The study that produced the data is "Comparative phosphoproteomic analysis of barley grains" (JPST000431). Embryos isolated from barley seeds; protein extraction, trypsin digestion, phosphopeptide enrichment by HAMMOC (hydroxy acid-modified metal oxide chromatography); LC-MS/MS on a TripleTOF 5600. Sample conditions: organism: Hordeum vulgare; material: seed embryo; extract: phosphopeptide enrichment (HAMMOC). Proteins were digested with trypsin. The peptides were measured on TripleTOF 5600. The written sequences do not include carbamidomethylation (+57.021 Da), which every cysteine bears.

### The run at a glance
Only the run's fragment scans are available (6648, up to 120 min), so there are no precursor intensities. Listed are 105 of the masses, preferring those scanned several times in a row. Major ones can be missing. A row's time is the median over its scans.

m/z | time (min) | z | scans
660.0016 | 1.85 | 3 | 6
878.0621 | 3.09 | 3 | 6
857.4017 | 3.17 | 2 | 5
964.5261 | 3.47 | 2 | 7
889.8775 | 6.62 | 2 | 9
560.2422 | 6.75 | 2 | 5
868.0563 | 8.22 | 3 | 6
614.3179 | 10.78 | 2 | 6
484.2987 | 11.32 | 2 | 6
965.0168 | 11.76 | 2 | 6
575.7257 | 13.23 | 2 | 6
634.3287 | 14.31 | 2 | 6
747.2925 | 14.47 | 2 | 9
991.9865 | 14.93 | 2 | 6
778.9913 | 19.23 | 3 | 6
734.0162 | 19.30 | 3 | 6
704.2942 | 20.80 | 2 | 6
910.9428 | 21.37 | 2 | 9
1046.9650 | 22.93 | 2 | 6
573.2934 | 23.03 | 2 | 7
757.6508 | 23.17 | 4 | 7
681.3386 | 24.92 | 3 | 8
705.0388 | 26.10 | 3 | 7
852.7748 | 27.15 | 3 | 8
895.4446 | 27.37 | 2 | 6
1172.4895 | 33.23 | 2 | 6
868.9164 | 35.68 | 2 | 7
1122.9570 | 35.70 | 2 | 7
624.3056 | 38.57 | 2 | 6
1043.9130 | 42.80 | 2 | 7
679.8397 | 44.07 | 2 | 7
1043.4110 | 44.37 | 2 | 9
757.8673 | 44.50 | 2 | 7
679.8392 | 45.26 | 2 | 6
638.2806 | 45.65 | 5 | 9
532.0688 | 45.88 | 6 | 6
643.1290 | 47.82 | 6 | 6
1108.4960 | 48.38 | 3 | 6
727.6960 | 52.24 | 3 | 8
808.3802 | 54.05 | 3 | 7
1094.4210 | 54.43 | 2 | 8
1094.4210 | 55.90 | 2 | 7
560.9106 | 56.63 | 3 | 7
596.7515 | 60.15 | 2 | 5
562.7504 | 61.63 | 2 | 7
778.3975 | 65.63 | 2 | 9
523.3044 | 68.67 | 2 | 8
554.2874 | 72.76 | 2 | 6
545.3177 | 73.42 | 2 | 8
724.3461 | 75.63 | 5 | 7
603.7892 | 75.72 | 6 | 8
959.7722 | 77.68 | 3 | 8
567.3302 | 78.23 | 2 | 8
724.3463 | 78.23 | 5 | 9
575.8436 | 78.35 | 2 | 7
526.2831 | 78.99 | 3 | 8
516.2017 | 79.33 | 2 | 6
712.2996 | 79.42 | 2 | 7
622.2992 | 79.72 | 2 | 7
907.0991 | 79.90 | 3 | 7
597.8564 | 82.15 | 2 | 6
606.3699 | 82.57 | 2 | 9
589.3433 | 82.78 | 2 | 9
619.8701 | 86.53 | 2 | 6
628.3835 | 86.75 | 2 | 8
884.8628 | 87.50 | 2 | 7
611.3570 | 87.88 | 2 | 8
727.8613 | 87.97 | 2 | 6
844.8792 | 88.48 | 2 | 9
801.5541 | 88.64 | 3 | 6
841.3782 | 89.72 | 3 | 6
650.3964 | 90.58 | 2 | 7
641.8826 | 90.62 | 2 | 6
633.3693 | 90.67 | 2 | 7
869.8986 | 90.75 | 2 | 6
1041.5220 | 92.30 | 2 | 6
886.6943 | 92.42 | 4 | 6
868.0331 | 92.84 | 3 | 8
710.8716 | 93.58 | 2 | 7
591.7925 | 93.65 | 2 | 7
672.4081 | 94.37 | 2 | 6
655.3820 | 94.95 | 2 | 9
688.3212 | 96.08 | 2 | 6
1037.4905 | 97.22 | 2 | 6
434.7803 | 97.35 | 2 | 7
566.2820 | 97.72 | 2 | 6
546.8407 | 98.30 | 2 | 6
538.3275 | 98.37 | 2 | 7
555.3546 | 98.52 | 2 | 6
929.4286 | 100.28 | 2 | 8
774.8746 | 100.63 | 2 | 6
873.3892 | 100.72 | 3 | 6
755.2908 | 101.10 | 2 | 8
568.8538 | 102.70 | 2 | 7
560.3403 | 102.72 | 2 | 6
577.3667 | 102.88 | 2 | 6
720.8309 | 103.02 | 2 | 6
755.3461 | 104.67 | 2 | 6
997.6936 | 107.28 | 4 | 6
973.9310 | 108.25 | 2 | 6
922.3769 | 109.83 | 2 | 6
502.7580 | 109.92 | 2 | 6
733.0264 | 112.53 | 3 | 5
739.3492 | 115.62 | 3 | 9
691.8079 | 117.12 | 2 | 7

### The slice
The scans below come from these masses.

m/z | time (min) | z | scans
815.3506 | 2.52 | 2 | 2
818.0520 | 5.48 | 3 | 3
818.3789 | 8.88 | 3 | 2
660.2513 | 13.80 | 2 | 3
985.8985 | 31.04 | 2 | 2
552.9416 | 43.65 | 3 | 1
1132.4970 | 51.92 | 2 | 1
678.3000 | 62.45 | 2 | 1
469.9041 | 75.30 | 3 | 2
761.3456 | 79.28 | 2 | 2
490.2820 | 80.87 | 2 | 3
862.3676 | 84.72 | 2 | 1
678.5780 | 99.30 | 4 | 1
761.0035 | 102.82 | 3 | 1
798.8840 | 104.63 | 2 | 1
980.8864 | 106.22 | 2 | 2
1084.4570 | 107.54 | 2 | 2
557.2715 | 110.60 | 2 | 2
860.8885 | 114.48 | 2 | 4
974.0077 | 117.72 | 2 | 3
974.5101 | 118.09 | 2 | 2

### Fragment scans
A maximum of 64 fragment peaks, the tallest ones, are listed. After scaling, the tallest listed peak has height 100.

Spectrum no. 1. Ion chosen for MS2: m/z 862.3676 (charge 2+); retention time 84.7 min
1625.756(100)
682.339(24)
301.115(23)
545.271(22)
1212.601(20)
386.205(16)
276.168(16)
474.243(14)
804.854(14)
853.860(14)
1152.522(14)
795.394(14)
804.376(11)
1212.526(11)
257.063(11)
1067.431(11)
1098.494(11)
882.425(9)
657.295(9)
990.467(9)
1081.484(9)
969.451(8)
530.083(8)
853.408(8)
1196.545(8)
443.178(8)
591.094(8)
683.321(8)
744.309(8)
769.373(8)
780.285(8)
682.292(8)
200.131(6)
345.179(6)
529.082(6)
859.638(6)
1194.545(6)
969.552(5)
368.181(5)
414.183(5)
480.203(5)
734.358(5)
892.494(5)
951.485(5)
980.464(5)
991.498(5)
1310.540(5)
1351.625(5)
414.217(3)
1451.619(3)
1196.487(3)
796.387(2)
Marked peaks: y(2) +TR = 276.17 | y(6) = 780.29 | y(9) +SSI = 1067.43 | y(10) +E = 1196.49 | y(11) +N = 1310.54 | b(3) +GEN = 301.12 | b(6) +INE = 657.30 | b(7) +S = 744.31 | b(10) +SIH = 1081.48 | b(11) +A = 1152.52 | y(5)-H3PO4 = 545.27 | y(6)-H3PO4 = 682.34 | y(7)-H3PO4 = 795.39 | y(8)-H3PO4 = 882.43 | y(9)-H3PO4 = 969.45 | y(10)-H3PO4 = 1098.49 | b(14)-H3PO4 = 1451.62 | parent-NH3²⁺ = 853.86
Best match: GENINESSIHAES(ph)TR (0.95)

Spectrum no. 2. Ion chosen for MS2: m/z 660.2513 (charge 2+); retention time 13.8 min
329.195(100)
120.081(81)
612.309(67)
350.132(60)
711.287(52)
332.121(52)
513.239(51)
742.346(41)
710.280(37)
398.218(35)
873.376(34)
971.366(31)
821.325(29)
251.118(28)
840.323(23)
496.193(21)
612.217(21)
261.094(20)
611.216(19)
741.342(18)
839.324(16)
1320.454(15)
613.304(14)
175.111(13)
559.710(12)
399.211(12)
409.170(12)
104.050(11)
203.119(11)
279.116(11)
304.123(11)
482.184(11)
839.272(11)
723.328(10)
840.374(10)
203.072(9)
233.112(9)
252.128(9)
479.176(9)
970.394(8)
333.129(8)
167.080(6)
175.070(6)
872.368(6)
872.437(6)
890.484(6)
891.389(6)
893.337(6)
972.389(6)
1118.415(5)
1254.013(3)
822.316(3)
Marked peaks: y(3) +PGR = 329.20 | y(4) +S(ph) = 496.19 | y(5) +D = 611.22 | y(6) +V = 710.28 | y(7) +E = 839.32 | b(3) +DSF = 350.13 | y(4)-H3PO4 = 398.22 | y(5)-H3PO4 = 513.24 | y(6)-H3PO4 = 612.31 | y(7)-H3PO4 = 741.34 | y(7)-H2O = 821.33 | y(7)-NH3 = 822.32 | b(3)-H2O = 332.12 | b(8)-H3PO4 = 893.34 | a(2) = 175.07 | internal-FM-CO = 251.12 | internal-FM = 279.12 | immonium M = 104.05 | immonium F = 120.08
Best match: DSFMEVDS(ph)PGR (0.99)

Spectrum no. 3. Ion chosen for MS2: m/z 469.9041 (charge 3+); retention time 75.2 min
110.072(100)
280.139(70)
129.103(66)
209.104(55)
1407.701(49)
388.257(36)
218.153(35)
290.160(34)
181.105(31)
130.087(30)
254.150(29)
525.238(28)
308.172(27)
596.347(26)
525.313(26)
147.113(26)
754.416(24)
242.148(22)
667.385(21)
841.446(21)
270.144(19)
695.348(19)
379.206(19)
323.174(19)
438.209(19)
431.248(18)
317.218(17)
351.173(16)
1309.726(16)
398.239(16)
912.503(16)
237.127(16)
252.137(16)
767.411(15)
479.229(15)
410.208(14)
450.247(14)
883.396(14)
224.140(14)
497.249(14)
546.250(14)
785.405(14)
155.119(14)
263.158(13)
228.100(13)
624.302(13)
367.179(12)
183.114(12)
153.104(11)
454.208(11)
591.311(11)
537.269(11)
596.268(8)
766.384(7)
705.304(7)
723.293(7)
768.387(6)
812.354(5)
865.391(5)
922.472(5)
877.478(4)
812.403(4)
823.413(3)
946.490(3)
Marked peaks: y(1) +K = 147.11 | y(2) +A = 218.15 | y(3) +V = 317.22 | y(4) +A = 388.26 | y(5) +H = 525.31 | y(5)²⁺ = 263.16 | y(6) +A = 596.35 | y(7) +A = 667.39 | y(8) +S = 754.42 | y(9) +S = 841.45 | y(10) +A = 912.50 | b(8) = 812.35 | b(9) +A = 883.40 | b(11)²⁺ +HA = 546.25 | y(1)-H2O = 129.10 | y(1)-NH3 = 130.09 | y(13)-H3PO4²⁺ = 591.31 | b(4)-H3PO4 = 398.24 | b(7)-H2O = 723.29 | b(9)-H3PO4 = 785.41 | b(9)-H2O = 865.39 | b(10)-H3PO4 = 922.47 | parent = 1407.70 | internal-AVA = 242.15 | internal-AAH = 280.14 | internal-HAV = 308.17 | internal-AHAV = 379.21 | immonium H = 110.07
Best match: KS(ph)SLASSAAHAVAK (0.65); else KSS(ph)LASSAAHAVAK (0.35)
These differ only in where the modification sits.

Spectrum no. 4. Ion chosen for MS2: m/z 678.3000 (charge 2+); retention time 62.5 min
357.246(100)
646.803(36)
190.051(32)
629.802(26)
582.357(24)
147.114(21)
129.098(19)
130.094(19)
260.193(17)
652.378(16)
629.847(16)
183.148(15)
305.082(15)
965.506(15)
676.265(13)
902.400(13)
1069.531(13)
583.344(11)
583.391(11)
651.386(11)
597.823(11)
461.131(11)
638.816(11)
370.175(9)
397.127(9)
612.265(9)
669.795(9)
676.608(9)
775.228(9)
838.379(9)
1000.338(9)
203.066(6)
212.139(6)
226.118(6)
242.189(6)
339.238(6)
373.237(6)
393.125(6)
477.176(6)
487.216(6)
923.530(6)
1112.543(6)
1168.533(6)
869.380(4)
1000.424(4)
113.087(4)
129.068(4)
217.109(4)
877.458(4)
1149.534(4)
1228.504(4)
Marked peaks: y(1) +K = 147.11 | y(2) +L = 260.19 | y(3) +P = 357.25 | y(5) +PQ = 582.36 | y(7) +KS(ph) = 877.46 | b(1) +(ac)-M(ox) = 190.05 | b(2) +D = 305.08 | y(3)-H2O = 339.24 | y(6)-H3PO4 = 651.39 | y(10)-NH3 = 1149.53 | b(4)-H2O = 461.13 | b(6)-H3PO4 = 676.27 | parent-NH3²⁺ = 669.80
Best match: (ac)-M(ox)DSSKS(ph)PQPLK (0.90); else (ac)-M(ox)DSS(ph)KSPQPLK (0.05)
These differ only in where the modification sits.

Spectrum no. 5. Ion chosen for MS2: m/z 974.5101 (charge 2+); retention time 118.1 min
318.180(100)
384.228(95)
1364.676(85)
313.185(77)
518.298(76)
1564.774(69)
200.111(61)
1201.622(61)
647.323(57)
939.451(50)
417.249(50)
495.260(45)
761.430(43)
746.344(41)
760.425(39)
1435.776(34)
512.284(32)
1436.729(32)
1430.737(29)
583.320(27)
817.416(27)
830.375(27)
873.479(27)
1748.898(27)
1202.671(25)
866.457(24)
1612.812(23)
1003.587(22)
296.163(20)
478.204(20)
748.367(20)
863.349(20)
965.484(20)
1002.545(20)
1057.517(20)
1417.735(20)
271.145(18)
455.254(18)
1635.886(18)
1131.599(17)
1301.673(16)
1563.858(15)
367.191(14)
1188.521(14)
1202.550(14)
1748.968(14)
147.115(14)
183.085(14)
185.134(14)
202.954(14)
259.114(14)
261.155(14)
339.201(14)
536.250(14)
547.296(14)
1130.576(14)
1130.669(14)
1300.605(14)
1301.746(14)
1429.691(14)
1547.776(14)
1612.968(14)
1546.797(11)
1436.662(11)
Marked peaks: y(1) +K = 147.12 | y(2) +N = 261.16 | y(3) +G = 318.18 | y(4) +V = 417.25 | y(5) +T = 518.30 | y(6) +E = 647.32 | y(7) +L = 760.43 | y(9) +EL = 1002.55 | y(10) +Q(deam) = 1131.60 | y(13) +AYA = 1436.73 | y(14) +Q = 1564.77 | y(16) +LA = 1748.90 | b(3) +AQL = 313.19 | b(4) +A = 384.23 | b(5) +Q = 512.28 | b(6) +A = 583.32 | b(8) +YA = 817.42 | b(12) = 1301.67 | b(13) +E = 1430.74 | y(14)-H2O = 1546.80 | y(14)-NH3 = 1547.78 | y(16)-NH3²⁺ = 866.46 | b(3)-NH3 = 296.16 | b(4)-NH3 = 367.19 | b(5)-NH3 = 495.26 | b(15)-H2O = 1612.81 | parent-H2O²⁺ = 965.48
Best match: AQLAQAYAQ(deam)ELLETVGNK (0.90)

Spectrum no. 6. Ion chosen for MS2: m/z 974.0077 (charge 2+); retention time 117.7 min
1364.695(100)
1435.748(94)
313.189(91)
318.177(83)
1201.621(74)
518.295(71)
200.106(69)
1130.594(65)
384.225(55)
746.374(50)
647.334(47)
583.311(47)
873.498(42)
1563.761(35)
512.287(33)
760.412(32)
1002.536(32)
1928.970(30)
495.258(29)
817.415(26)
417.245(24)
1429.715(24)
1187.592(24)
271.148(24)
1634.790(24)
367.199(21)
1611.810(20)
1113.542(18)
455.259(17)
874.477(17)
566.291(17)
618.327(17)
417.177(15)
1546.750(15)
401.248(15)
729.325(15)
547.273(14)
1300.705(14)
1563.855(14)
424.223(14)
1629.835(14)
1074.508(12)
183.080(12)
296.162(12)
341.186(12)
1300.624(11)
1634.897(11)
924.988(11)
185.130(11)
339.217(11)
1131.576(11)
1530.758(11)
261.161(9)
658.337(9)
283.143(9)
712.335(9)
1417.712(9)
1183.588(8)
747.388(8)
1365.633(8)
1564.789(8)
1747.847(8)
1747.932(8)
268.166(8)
Compared with scan 5, this peptide measures about 1.00 Da lighter. The peaks in common include that scan's b(6), b(8), y(3), y(4), y(5), y(6), y(7) and y(9). Moved by the same mass: that scan's b(13) to 1429.72, y(10) to 1130.59, y(13) to 1435.75, y(14) to 1563.76.
Marked peaks: y(3) +GNK = 318.18 | y(4) +V = 417.25 | y(5) +T = 518.30 | y(6) +E = 647.33 | y(7) +L = 760.41 | y(8) +L = 873.50 | y(9) +E = 1002.54 | y(10) +Q = 1130.59 | y(11) +A = 1201.62 | y(12) +Y = 1364.70 | y(13) +A = 1435.75 | y(14) +Q = 1563.76 | y(16) +LA = 1747.93 | y(16)²⁺ = 874.48 | b(2) +AQ = 200.11 | b(3) +L = 313.19 | b(4) +A = 384.23 | b(5) +Q = 512.29 | b(6) +A = 583.31 | b(7) +Y = 746.37 | b(8) +A = 817.42 | b(10) +QE = 1074.51 | b(11) +L = 1187.59 | b(12) +L = 1300.71 | b(13) +E = 1429.72 | b(14) +T = 1530.76 | b(15) +V = 1629.84 | y(13)-H2O = 1417.71 | y(14)-NH3 = 1546.75 | b(2)-NH3 = 183.08 | b(3)-NH3 = 296.16 | b(4)-NH3 = 367.20 | b(5)-NH3 = 495.26 | b(6)-NH3 = 566.29 | b(15)-H2O = 1611.81
Best match: AQLAQAYAQELLETVGNK (0.99)

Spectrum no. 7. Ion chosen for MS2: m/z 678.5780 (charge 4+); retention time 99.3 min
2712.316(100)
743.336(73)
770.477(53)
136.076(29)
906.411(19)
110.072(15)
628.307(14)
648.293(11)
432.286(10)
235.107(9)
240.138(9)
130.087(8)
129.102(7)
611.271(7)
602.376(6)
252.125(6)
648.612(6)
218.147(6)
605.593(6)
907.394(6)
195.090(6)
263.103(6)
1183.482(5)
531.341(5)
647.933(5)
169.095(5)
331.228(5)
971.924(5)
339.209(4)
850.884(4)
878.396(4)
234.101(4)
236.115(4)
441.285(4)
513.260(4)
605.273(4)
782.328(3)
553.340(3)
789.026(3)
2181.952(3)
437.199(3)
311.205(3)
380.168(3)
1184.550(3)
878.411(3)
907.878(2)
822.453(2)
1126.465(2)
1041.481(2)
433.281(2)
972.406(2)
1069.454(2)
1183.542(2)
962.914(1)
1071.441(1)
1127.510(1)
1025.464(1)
Marked peaks: y(2) +AK = 218.15 | y(3) +L = 331.23 | y(4) +T = 432.29 | y(5) +V = 531.34 | y(6) +A = 602.38 | y(8) +PA = 770.48 | b(6) = 628.31 | b(7) +D = 743.34 | b(8) +Y = 906.41 | b(9) +Y = 1069.45 | b(10) +G = 1126.47 | b(11) +G = 1183.48 | b(17)²⁺ = 907.39 | b(18)³⁺ +Q = 647.93 | y(1)-H2O = 129.10 | y(1)-NH3 = 130.09 | y(21)-NH3 = 2181.95 | b(6)-NH3 = 611.27 | b(18)-NH3²⁺ = 962.91 | a(8) = 878.40 | internal-PA = 169.10 | immonium H = 110.07 | immonium Y = 136.08
Best match: AIRGDDDYYGGHGQGHNQPAAVTLAK (0.99)

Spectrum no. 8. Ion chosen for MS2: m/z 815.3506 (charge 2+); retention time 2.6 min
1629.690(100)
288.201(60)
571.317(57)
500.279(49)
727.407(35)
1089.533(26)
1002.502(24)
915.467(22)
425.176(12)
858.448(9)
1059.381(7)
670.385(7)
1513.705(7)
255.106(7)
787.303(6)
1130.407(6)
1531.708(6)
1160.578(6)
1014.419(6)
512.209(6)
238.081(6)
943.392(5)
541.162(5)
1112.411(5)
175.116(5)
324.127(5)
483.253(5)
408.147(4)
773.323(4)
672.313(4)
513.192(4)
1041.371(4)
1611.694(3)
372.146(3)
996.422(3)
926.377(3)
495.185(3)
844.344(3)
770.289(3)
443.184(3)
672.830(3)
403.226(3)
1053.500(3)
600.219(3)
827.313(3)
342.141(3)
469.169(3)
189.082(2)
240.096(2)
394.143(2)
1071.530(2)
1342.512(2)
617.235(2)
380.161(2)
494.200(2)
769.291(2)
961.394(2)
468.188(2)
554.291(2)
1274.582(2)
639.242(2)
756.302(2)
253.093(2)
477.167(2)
Marked peaks: y(1) +R = 175.12 | y(2) +I = 288.20 | y(3) +D = 403.23 | y(4) +P = 500.28 | y(5) +A = 571.32 | y(6) +V = 670.39 | y(7) +G = 727.41 | y(8) +M = 858.45 | y(9) +G = 915.47 | y(10) +S = 1002.50 | y(11) +S = 1089.53 | y(12) +A = 1160.58 | b(5) = 541.16 | b(11) = 1059.38 | b(12) +A = 1130.41 | b(14) +PD = 1342.51 | y(4)-NH3 = 483.25 | y(5)-NH3 = 554.29 | y(11)-H2O = 1071.53 | y(14)-H3PO4²⁺ = 672.31 | y(15)-NH3²⁺ = 756.30 | b(4)-H3PO4 = 372.15 | b(5)-H3PO4 = 443.18 | b(11)-H3PO4 = 961.39 | b(11)-H2O = 1041.37 | b(12)-H2O = 1112.41 | parent = 1629.69
Best match: TSS(ph)NASSGMGVAPDIR (0.85); else TS(ph)SNASSGMGVAPDIR (0.10)
These differ only in where the modification sits.

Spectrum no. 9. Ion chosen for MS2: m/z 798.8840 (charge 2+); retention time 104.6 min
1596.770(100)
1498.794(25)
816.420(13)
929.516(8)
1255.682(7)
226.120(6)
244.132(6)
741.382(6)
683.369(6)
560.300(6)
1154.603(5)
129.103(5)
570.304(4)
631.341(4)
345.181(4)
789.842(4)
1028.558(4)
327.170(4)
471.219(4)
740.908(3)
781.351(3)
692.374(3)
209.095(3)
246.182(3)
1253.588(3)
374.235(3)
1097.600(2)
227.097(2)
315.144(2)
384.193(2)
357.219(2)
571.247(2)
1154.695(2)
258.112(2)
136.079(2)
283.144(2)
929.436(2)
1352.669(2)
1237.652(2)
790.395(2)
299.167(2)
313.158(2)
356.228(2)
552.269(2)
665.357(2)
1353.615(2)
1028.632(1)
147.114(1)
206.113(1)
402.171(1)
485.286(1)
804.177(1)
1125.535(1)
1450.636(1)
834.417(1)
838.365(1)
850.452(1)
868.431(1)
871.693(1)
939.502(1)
Marked peaks: y(1) +K = 147.11 | y(2) +V = 246.18 | y(3) +Q = 374.24 | y(5) +GE = 560.30 | y(6) +A = 631.34 | y(8) +GQ = 816.42 | y(9) +L = 929.52 | y(10) +V = 1028.56 | y(13) +TGS(ph) = 1353.62 | y(14)²⁺ +K = 741.38 | b(2) +DK = 244.13 | b(3) +T = 345.18 | b(7) = 781.35 | b(8) +G = 838.37 | b(14) = 1450.64 | y(1)-H2O = 129.10 | y(3)-H2O = 356.23 | y(3)-NH3 = 357.22 | y(11)-H3PO4 = 1097.60 | y(12)-H3PO4 = 1154.60 | y(13)-H3PO4 = 1255.68 | y(14)-H3PO4²⁺ = 692.37 | b(2)-H2O = 226.12 | b(3)-H2O = 327.17 | b(4)-H2O = 384.19 | b(5)-H3PO4 = 471.22 | b(7)-H3PO4 = 683.37 | b(10)-H3PO4 = 939.50 | b(12)-H3PO4 = 1125.54 | b(13)-H3PO4 = 1253.59 | b(14)-H3PO4 = 1352.67 | parent = 1596.77
Best match: DKTGS(ph)VLGQAGEQVK (0.98)

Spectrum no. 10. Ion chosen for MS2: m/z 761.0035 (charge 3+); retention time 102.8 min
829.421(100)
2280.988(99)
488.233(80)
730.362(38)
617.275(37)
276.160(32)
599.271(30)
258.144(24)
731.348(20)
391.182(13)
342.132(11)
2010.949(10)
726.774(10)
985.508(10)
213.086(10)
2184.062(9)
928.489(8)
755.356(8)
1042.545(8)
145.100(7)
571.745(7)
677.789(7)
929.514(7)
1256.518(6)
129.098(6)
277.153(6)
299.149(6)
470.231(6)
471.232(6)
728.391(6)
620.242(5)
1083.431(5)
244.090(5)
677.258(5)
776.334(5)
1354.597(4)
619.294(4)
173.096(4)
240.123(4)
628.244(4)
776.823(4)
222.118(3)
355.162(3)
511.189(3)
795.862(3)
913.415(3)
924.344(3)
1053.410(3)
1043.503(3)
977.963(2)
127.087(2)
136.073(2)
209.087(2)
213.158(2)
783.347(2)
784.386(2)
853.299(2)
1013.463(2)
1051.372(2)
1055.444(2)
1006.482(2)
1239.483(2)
Marked peaks: y(2) +EK = 276.16 | y(3) +D = 391.18 | y(4) +P = 488.23 | y(5) +E = 617.28 | y(6) +I = 730.36 | y(7) +V = 829.42 | y(8) +V = 928.49 | y(9) +G = 985.51 | y(10) +G = 1042.55 | b(9) = 924.34 | b(10) +E = 1053.41 | b(12) +GE = 1239.48 | b(12)²⁺ = 620.24 | b(14)²⁺ +GG = 677.26 | b(16)²⁺ +VV = 776.33 | y(2)-H2O = 258.14 | y(4)-H2O = 470.23 | y(5)-H2O = 599.27 | y(15)-NH3²⁺ = 784.39 | y(20)-H3PO4 = 2010.95 | b(8)-H3PO4 = 755.36 | b(15)-H3PO4 = 1354.60 | b(15)-H3PO4²⁺ = 677.79 | parent = 2280.99 | internal-PD = 213.09 | internal-VI = 213.16 | internal-EPD = 342.13 | internal-NERA = 471.23
Best match: ATGS(ph)GNERAEGEGGVVIEPDEK (0.90); else AT(ph)GSGNERAEGEGGVVIEPDEK (0.05)
These differ only in where the modification sits.

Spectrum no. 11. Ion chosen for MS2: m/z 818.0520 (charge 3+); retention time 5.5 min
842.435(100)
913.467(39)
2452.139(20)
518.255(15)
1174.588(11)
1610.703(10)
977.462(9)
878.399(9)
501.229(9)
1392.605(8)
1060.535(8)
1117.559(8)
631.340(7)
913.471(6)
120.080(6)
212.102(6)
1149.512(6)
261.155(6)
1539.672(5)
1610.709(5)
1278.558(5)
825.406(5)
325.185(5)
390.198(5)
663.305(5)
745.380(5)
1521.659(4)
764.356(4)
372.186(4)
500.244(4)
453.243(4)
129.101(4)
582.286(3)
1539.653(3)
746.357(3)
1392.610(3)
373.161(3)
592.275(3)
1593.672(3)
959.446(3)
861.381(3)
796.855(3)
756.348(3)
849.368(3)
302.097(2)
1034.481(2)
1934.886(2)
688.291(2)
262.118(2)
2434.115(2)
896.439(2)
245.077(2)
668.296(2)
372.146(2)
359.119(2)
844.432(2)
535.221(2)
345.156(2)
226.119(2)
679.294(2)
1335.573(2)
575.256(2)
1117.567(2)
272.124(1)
Marked peaks: y(2) +NK = 261.16 | y(3) +E = 390.20 | y(4) +Q = 518.26 | y(5) +I = 631.34 | y(6) +N = 745.38 | y(7) +P = 842.44 | y(8) +A = 913.47 | y(9) +F = 1060.54 | y(10) +G = 1117.57 | y(11) +G = 1174.59 | b(5) = 592.28 | b(6) +A = 663.31 | b(7) +T = 764.36 | b(8) +N = 878.40 | b(9) +V = 977.46 | b(10) +G = 1034.48 | b(11) +D = 1149.51 | b(11)²⁺ = 575.26 | b(12) +E = 1278.56 | b(13) +G = 1335.57 | b(13)²⁺ = 668.30 | b(14) +G = 1392.61 | b(15) +F = 1539.67 | b(16) +A = 1610.71 | b(19) +PNI = 1934.89 | y(1)-H2O = 129.10 | y(3)-H2O = 372.19 | y(4)-H2O = 500.24 | y(4)-NH3 = 501.23 | y(7)-NH3 = 825.41 | y(8)-NH3 = 896.44 | b(7)-H2O = 746.36 | b(8)-NH3 = 861.38 | b(9)-H2O = 959.45 | b(14)-NH3²⁺ = 688.29 | b(15)-H2O = 1521.66 | b(16)-NH3 = 1593.67 | b(16)-H2O²⁺ = 796.86 | parent = 2452.14 | internal-PN = 212.10 | internal-DE = 245.08 | internal-GGF = 262.12 | internal-VGD = 272.12 | internal-GDE = 302.10 | internal-PNI = 325.19 | internal-GDEG = 359.12 | internal-PNIQ = 453.24 | internal-PNIQE = 582.29 | immonium F = 120.08
Best match: KYGQDATNVGDEGGFAPNIQENK (0.99)

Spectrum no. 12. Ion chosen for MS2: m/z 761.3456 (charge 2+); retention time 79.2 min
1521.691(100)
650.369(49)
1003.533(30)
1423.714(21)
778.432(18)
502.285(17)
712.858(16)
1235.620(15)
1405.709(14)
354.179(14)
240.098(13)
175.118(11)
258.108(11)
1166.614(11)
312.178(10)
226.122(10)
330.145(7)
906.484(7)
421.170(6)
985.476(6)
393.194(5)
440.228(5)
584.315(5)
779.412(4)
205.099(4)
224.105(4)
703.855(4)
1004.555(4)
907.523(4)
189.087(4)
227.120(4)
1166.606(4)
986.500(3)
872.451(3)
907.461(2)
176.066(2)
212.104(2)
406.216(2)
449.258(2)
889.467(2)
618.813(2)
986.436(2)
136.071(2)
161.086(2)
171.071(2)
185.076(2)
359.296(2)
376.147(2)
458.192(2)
Marked peaks: y(1) +R = 175.12 | y(2) +H = 312.18 | y(3) +Q = 440.23 | y(5) +PL = 650.37 | y(6) +Q = 778.43 | y(7) +Q = 906.48 | y(8) +P = 1003.53 | y(9) +Y = 1166.61 | b(2) +TS = 189.09 | y(7)-NH3 = 889.47 | y(8)-NH3 = 986.50 | y(10)-H3PO4 = 1235.62 | b(3)-H3PO4 = 258.11 | b(4)-H3PO4 = 421.17
Best match: TSS(ph)YPQQPLQHR (0.95)

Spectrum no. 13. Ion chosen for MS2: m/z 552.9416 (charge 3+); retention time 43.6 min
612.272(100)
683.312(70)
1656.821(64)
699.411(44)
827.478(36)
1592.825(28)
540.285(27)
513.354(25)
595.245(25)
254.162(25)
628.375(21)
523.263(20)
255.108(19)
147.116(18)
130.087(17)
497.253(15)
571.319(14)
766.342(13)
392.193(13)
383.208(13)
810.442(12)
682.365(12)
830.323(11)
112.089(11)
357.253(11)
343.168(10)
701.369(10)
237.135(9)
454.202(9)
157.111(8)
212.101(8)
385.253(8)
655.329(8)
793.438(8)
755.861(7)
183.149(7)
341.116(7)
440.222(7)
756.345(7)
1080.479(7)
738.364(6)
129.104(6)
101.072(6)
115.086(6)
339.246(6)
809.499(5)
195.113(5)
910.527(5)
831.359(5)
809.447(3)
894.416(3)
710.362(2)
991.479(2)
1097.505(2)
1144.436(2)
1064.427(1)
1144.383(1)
Marked peaks: y(3) +PIK = 357.25 | y(4) +R = 513.35 | y(5) +D = 628.38 | y(6) +A = 699.41 | y(7) +Q = 827.48 | b(2) +RP = 254.16 | b(3) +E = 383.21 | b(4) +G = 440.22 | b(5) +G = 497.25 | b(6) +D = 612.27 | b(7) +A = 683.31 | b(14)²⁺ = 755.86 | y(1)-H2O = 129.10 | y(1)-NH3 = 130.09 | y(7)-H2O = 809.45 | y(7)-NH3 = 810.44 | b(2)-NH3 = 237.14 | b(4)-NH3²⁺ = 212.10 | b(6)-NH3 = 595.25 | b(9)-CH4SO = 894.42 | b(11)-CH4SO = 1080.48 | parent = 1656.82 | immonium Q = 101.07 | immonium R-NH3 = 112.09
Best match: RPEGGDAM(ox)QADRPIK (0.99)

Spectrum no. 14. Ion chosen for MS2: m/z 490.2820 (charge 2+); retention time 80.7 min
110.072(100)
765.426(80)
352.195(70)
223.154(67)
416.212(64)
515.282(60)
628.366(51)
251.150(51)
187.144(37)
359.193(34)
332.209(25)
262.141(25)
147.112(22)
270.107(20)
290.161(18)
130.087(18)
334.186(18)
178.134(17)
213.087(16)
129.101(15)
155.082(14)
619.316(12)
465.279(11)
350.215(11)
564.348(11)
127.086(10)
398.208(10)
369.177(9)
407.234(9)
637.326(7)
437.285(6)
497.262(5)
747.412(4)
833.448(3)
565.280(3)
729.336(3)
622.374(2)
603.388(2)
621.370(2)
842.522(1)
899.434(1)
Marked peaks: y(1) +K = 147.11 | y(2) +D = 262.14 | y(3) +P = 359.19 | y(4) +G = 416.21 | y(5) +V = 515.28 | y(6) +I = 628.37 | y(7) +H = 765.43 | b(3) +TLH = 352.20 | b(4) +I = 465.28 | b(5) +V = 564.35 | b(6) +G = 621.37 | b(8) +PD = 833.45 | y(1)-H2O = 129.10 | y(1)-NH3 = 130.09 | y(4)-H2O = 398.21 | y(7)-H2O = 747.41 | b(3)-H2O = 334.19 | a(2) = 187.14 | a(4) = 437.29 | internal-GP-CO = 127.09 | internal-GP = 155.08 | internal-PD = 213.09 | internal-LH-CO = 223.15 | internal-LH = 251.15 | internal-GPD = 270.11 | internal-HIV = 350.22 | internal-VGPD = 369.18 | immonium H = 110.07
Best match: TLHIVGPDK (0.99)

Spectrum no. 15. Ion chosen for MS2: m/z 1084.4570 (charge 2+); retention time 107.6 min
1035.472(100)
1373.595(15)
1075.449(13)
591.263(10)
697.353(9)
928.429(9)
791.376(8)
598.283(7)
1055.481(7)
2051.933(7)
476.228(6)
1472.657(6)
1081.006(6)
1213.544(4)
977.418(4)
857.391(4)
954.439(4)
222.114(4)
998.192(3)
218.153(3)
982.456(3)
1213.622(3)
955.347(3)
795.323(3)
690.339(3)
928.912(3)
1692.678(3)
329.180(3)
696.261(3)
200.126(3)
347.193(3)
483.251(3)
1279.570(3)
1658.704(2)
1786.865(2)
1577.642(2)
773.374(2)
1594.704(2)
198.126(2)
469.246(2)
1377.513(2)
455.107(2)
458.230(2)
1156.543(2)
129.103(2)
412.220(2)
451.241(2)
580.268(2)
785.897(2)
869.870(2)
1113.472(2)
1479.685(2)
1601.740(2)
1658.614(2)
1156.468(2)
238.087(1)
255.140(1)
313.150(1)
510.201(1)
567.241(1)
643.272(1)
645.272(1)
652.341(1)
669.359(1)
Marked peaks: y(2) +AK = 218.15 | y(3) +E = 347.19 | y(4) +E = 476.23 | y(5) +D = 591.26 | y(15)²⁺ = 928.43 | b(12) = 1577.64 | b(13) +D = 1692.68 | y(1)-H2O = 129.10 | y(3)-H2O = 329.18 | y(4)-H2O = 458.23 | b(12)-H3PO4 = 1479.69 | b(13)-H3PO4 = 1594.70 | parent-H3PO4²⁺ = 1035.47 | parent-H2O²⁺ = 1075.45
Best match: T(ph)MFTEWMKINQSDEEAK (0.50); else TMFTEWMKINQS(ph)DEEAK (0.40); else another sequence or form (0.10)
These differ only in where the modification sits.

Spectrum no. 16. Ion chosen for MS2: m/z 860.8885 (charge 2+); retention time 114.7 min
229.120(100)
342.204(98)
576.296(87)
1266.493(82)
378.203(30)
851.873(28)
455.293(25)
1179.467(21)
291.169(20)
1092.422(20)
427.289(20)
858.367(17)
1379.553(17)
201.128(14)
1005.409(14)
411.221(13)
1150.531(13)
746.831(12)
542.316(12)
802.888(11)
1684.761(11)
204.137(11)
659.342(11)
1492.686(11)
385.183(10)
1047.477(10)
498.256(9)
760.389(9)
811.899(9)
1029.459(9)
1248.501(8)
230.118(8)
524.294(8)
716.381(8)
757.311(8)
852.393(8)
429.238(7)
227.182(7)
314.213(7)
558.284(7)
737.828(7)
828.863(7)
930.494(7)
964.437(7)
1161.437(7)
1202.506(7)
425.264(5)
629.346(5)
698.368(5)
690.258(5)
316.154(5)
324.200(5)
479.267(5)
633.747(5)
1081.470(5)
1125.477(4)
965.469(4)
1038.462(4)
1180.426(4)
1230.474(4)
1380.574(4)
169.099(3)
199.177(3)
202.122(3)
Marked peaks: y(2) +GK = 204.14 | y(3) +S = 291.17 | y(4) +S = 378.20 | y(6) +PT = 576.30 | y(7) +T(ph) = 757.31 | y(8) +T = 858.37 | y(9) +M(ox) = 1005.41 | y(10) +S = 1092.42 | y(11) +S = 1179.47 | y(12) +S = 1266.49 | y(12)²⁺ = 633.75 | y(13) +L = 1379.55 | y(14) +L = 1492.69 | y(14)²⁺ = 746.83 | b(2) +VE = 229.12 | b(3) +L = 342.20 | b(4) +L = 455.29 | b(5) +S = 542.32 | b(6) +S = 629.35 | b(7) +S = 716.38 | y(6)-H2O = 558.28 | y(7)-H3PO4 = 659.34 | y(8)-H3PO4 = 760.39 | y(11)-H3PO4 = 1081.47 | y(11)-H2O = 1161.44 | y(12)-CH4SO = 1202.51 | y(12)-H2O = 1248.50 | y(14)-H2O²⁺ = 737.83 | b(7)-H2O = 698.37 | a(3) = 314.21 | parent-H3PO4²⁺ = 811.90 | parent-H2O²⁺ = 851.87
Best match: VELLSSSM(ox)TT(ph)PTSSGK (0.98)

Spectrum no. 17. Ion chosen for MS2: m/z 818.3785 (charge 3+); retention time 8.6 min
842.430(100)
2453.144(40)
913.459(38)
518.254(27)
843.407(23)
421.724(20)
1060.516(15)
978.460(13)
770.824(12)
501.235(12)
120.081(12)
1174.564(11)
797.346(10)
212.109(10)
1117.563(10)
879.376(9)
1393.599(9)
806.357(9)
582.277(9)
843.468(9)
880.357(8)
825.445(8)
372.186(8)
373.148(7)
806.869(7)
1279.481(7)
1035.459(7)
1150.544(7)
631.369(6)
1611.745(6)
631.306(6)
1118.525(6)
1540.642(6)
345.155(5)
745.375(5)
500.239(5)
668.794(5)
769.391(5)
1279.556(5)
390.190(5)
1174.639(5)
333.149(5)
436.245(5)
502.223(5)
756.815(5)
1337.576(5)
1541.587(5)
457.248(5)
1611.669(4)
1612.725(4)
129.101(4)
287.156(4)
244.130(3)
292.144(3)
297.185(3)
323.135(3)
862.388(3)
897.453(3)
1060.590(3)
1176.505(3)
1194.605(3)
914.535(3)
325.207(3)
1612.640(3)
Compared with scan 11, this peptide measures about 0.98 Da heavier. Recurring here: scan 11's y(3), y(4), y(6), y(7), y(8), y(9), y(10) and y(11). Moved by the same mass, divided by the ion's charge: scan 11's b(8) to 879.38, b(9) to 978.46, b(10) to 1035.46, b(12) to 1279.56, b(13)²⁺ to 668.79.
Marked peaks: y(3) +ENK = 390.19 | y(4) +Q = 518.25 | y(6) +NI = 745.38 | y(7) +P = 842.43 | y(7)²⁺ = 421.72 | y(8) +A = 913.46 | y(8)²⁺ = 457.25 | y(9) +F = 1060.52 | y(10) +G = 1117.56 | y(11) +G = 1174.56 | b(8) = 879.38 | b(9) +V = 978.46 | b(10) +G = 1035.46 | b(12) +DE = 1279.56 | b(13)²⁺ +G = 668.79 | b(14) +G = 1393.60 | b(15) +F = 1540.64 | b(15)²⁺ = 770.82 | b(16) +A = 1611.67 | b(16)²⁺ = 806.36 | y(1)-H2O = 129.10 | y(2)-NH3 = 244.13 | y(3)-H2O = 372.19 | y(4)-H2O = 500.24 | y(4)-NH3 = 501.24 | b(16)-H2O²⁺ = 797.35 | immonium F = 120.08
Best match: KYGQDATN(deam)VGDEGGFAPNIQENK (0.60); else KYGQ(deam)DATNVGDEGGFAPNIQENK (0.25); else another sequence or form (0.15)
These differ only in where the modification sits.

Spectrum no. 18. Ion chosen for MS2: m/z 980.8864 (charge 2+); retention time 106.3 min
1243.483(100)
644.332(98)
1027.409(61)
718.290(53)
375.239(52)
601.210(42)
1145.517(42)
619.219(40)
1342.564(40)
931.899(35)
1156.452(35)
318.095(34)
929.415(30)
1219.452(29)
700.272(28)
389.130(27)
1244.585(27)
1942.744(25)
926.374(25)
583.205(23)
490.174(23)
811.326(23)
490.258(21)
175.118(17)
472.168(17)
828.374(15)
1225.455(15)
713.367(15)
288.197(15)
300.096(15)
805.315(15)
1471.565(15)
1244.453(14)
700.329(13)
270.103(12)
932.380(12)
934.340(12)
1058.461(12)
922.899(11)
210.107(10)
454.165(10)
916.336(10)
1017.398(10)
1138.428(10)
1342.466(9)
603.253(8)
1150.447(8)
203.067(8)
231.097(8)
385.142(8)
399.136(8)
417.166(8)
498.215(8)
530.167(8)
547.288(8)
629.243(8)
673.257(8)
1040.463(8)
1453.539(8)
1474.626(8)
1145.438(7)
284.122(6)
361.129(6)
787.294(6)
Marked peaks: y(1) +R = 175.12 | y(2) +L = 288.20 | y(3) +S = 375.24 | y(4) +D = 490.26 | y(5) +G = 547.29 | y(6) +P = 644.33 | y(7) +S(ph) = 811.33 | y(8) +D = 926.37 | y(9) +T = 1027.41 | y(10) +E = 1156.45 | y(11) +S = 1243.48 | y(12) +V = 1342.56 | b(2) +SD = 203.07 | b(3) +D = 318.10 | b(4) +A = 389.13 | b(5) +T = 490.17 | b(6) +E = 619.22 | b(7) +V = 718.29 | b(8) +S = 805.32 | b(11) +ETD = 1150.45 | y(7)-H3PO4 = 713.37 | y(8)-H3PO4 = 828.37 | y(9)-H3PO4 = 929.42 | y(10)-H3PO4 = 1058.46 | y(10)-H2O = 1138.43 | y(11)-H3PO4 = 1145.52 | y(11)-H2O = 1225.46 | y(12)-H3PO4 = 1244.59 | b(5)-H2O = 472.17 | b(6)-H2O = 601.21 | b(7)-H2O = 700.27 | b(9)-H2O = 916.34 | b(10)-H2O = 1017.40 | b(12)-H3PO4 = 1219.45 | parent-H3PO4²⁺ = 931.90 | internal-TE = 231.10
Best match: SDDATEVSETDS(ph)PGDSLR (0.99)

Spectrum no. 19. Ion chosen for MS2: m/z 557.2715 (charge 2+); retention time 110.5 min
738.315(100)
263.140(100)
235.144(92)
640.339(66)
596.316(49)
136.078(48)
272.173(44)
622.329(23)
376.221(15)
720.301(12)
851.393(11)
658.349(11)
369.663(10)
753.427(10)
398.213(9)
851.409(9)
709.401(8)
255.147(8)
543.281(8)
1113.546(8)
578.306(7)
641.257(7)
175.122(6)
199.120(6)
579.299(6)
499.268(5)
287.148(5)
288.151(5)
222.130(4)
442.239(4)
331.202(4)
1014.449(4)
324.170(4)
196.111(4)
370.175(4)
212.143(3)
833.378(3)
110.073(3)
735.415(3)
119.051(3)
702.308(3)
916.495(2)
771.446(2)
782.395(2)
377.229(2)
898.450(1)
Marked peaks: y(1) +R = 175.12 | y(2) +P = 272.17 | y(5) +TTS(ph) = 641.26 | y(6) +P = 738.32 | y(6)²⁺ = 369.66 | y(7) +I = 851.41 | y(8) +Y = 1014.45 | b(2) +VY = 263.14 | b(3) +I = 376.22 | y(2)-NH3 = 255.15 | y(4)-H3PO4 = 442.24 | y(5)-H3PO4 = 543.28 | y(6)-H3PO4 = 640.34 | y(6)-H2O = 720.30 | y(7)-H3PO4 = 753.43 | y(7)-H2O = 833.38 | y(8)-H3PO4 = 916.50 | a(2) = 235.14 | immonium Y = 136.08
Best match: VYIPTTS(ph)PR (0.95); else VYIPTT(ph)SPR (0.05)
These differ only in where the modification sits.

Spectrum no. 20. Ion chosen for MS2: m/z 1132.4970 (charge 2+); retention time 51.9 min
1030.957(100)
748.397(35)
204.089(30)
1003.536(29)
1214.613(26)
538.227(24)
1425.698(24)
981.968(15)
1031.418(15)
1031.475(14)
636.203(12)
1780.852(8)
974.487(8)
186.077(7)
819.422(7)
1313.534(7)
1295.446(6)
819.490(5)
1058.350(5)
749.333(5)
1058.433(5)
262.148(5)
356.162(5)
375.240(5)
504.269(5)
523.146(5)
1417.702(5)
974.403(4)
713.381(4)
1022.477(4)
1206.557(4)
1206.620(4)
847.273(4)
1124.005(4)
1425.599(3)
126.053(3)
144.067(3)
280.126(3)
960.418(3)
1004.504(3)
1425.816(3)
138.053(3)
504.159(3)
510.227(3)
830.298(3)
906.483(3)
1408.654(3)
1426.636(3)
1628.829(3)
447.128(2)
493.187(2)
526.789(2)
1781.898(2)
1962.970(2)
Marked peaks: none
Best match: not identified

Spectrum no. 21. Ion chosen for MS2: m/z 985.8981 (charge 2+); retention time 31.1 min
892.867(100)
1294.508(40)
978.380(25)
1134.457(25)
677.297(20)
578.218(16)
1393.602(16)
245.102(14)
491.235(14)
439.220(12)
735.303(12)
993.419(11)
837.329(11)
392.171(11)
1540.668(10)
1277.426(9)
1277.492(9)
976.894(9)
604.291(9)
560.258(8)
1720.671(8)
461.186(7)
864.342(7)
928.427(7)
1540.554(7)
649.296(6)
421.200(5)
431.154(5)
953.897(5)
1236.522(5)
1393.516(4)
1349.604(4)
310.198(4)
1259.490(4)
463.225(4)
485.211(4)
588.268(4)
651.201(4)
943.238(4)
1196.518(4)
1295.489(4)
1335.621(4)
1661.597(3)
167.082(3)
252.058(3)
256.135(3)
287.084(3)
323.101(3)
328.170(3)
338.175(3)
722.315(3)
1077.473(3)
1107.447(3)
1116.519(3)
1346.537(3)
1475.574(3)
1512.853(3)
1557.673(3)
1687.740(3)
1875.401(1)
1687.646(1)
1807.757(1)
Marked peaks: y(4) = 491.24 | y(6) +EG = 677.30 | y(7) +C = 837.33 | b(9) = 1134.46 | b(10) +C = 1294.51 | b(10)-H3PO4 = 1196.52 | parent-H2O²⁺ = 976.89
Best match: T(ph)FSNS(ph)VPLKCEGGVCR (0.40); else T(ph)FS(ph)NSVPLKCEGGVCR (0.15); else another sequence or form (0.45)
These differ only in where the modification sits.

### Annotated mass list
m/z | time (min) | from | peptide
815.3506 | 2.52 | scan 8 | TSS(ph)NASSGMGVAPDIR (site uncertain)
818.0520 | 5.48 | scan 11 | KYGQDATNVGDEGGFAPNIQENK
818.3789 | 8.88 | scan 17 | KYGQDATN(deam)VGDEGGFAPNIQENK (site uncertain)
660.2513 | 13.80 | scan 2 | DSFMEVDS(ph)PGR
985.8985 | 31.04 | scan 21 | T(ph)FSNS(ph)VPLKCEGGVCR (only a guess)
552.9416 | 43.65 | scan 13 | RPEGGDAM(ox)QADRPIK
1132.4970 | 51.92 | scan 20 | not assigned
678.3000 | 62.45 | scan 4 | (ac)-M(ox)DSSKS(ph)PQPLK (site uncertain)
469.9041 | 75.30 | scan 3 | KS(ph)SLASSAAHAVAK (site uncertain)
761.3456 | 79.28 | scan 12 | TSS(ph)YPQQPLQHR
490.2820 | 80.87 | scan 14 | TLHIVGPDK
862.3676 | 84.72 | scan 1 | GENINESSIHAES(ph)TR
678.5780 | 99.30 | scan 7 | AIRGDDDYYGGHGQGHNQPAAVTLAK
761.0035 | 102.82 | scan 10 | ATGS(ph)GNERAEGEGGVVIEPDEK (site uncertain)
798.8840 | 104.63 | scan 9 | DKTGS(ph)VLGQAGEQVK
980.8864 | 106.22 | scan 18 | SDDATEVSETDS(ph)PGDSLR
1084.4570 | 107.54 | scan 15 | T(ph)MFTEWMKINQSDEEAK (site uncertain)
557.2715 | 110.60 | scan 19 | VYIPTTS(ph)PR (site uncertain)
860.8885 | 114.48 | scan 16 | VELLSSSM(ox)TT(ph)PTSSGK
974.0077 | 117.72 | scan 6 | AQLAQAYAQELLETVGNK
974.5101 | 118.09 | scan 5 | AQLAQAYAQ(deam)ELLETVGNK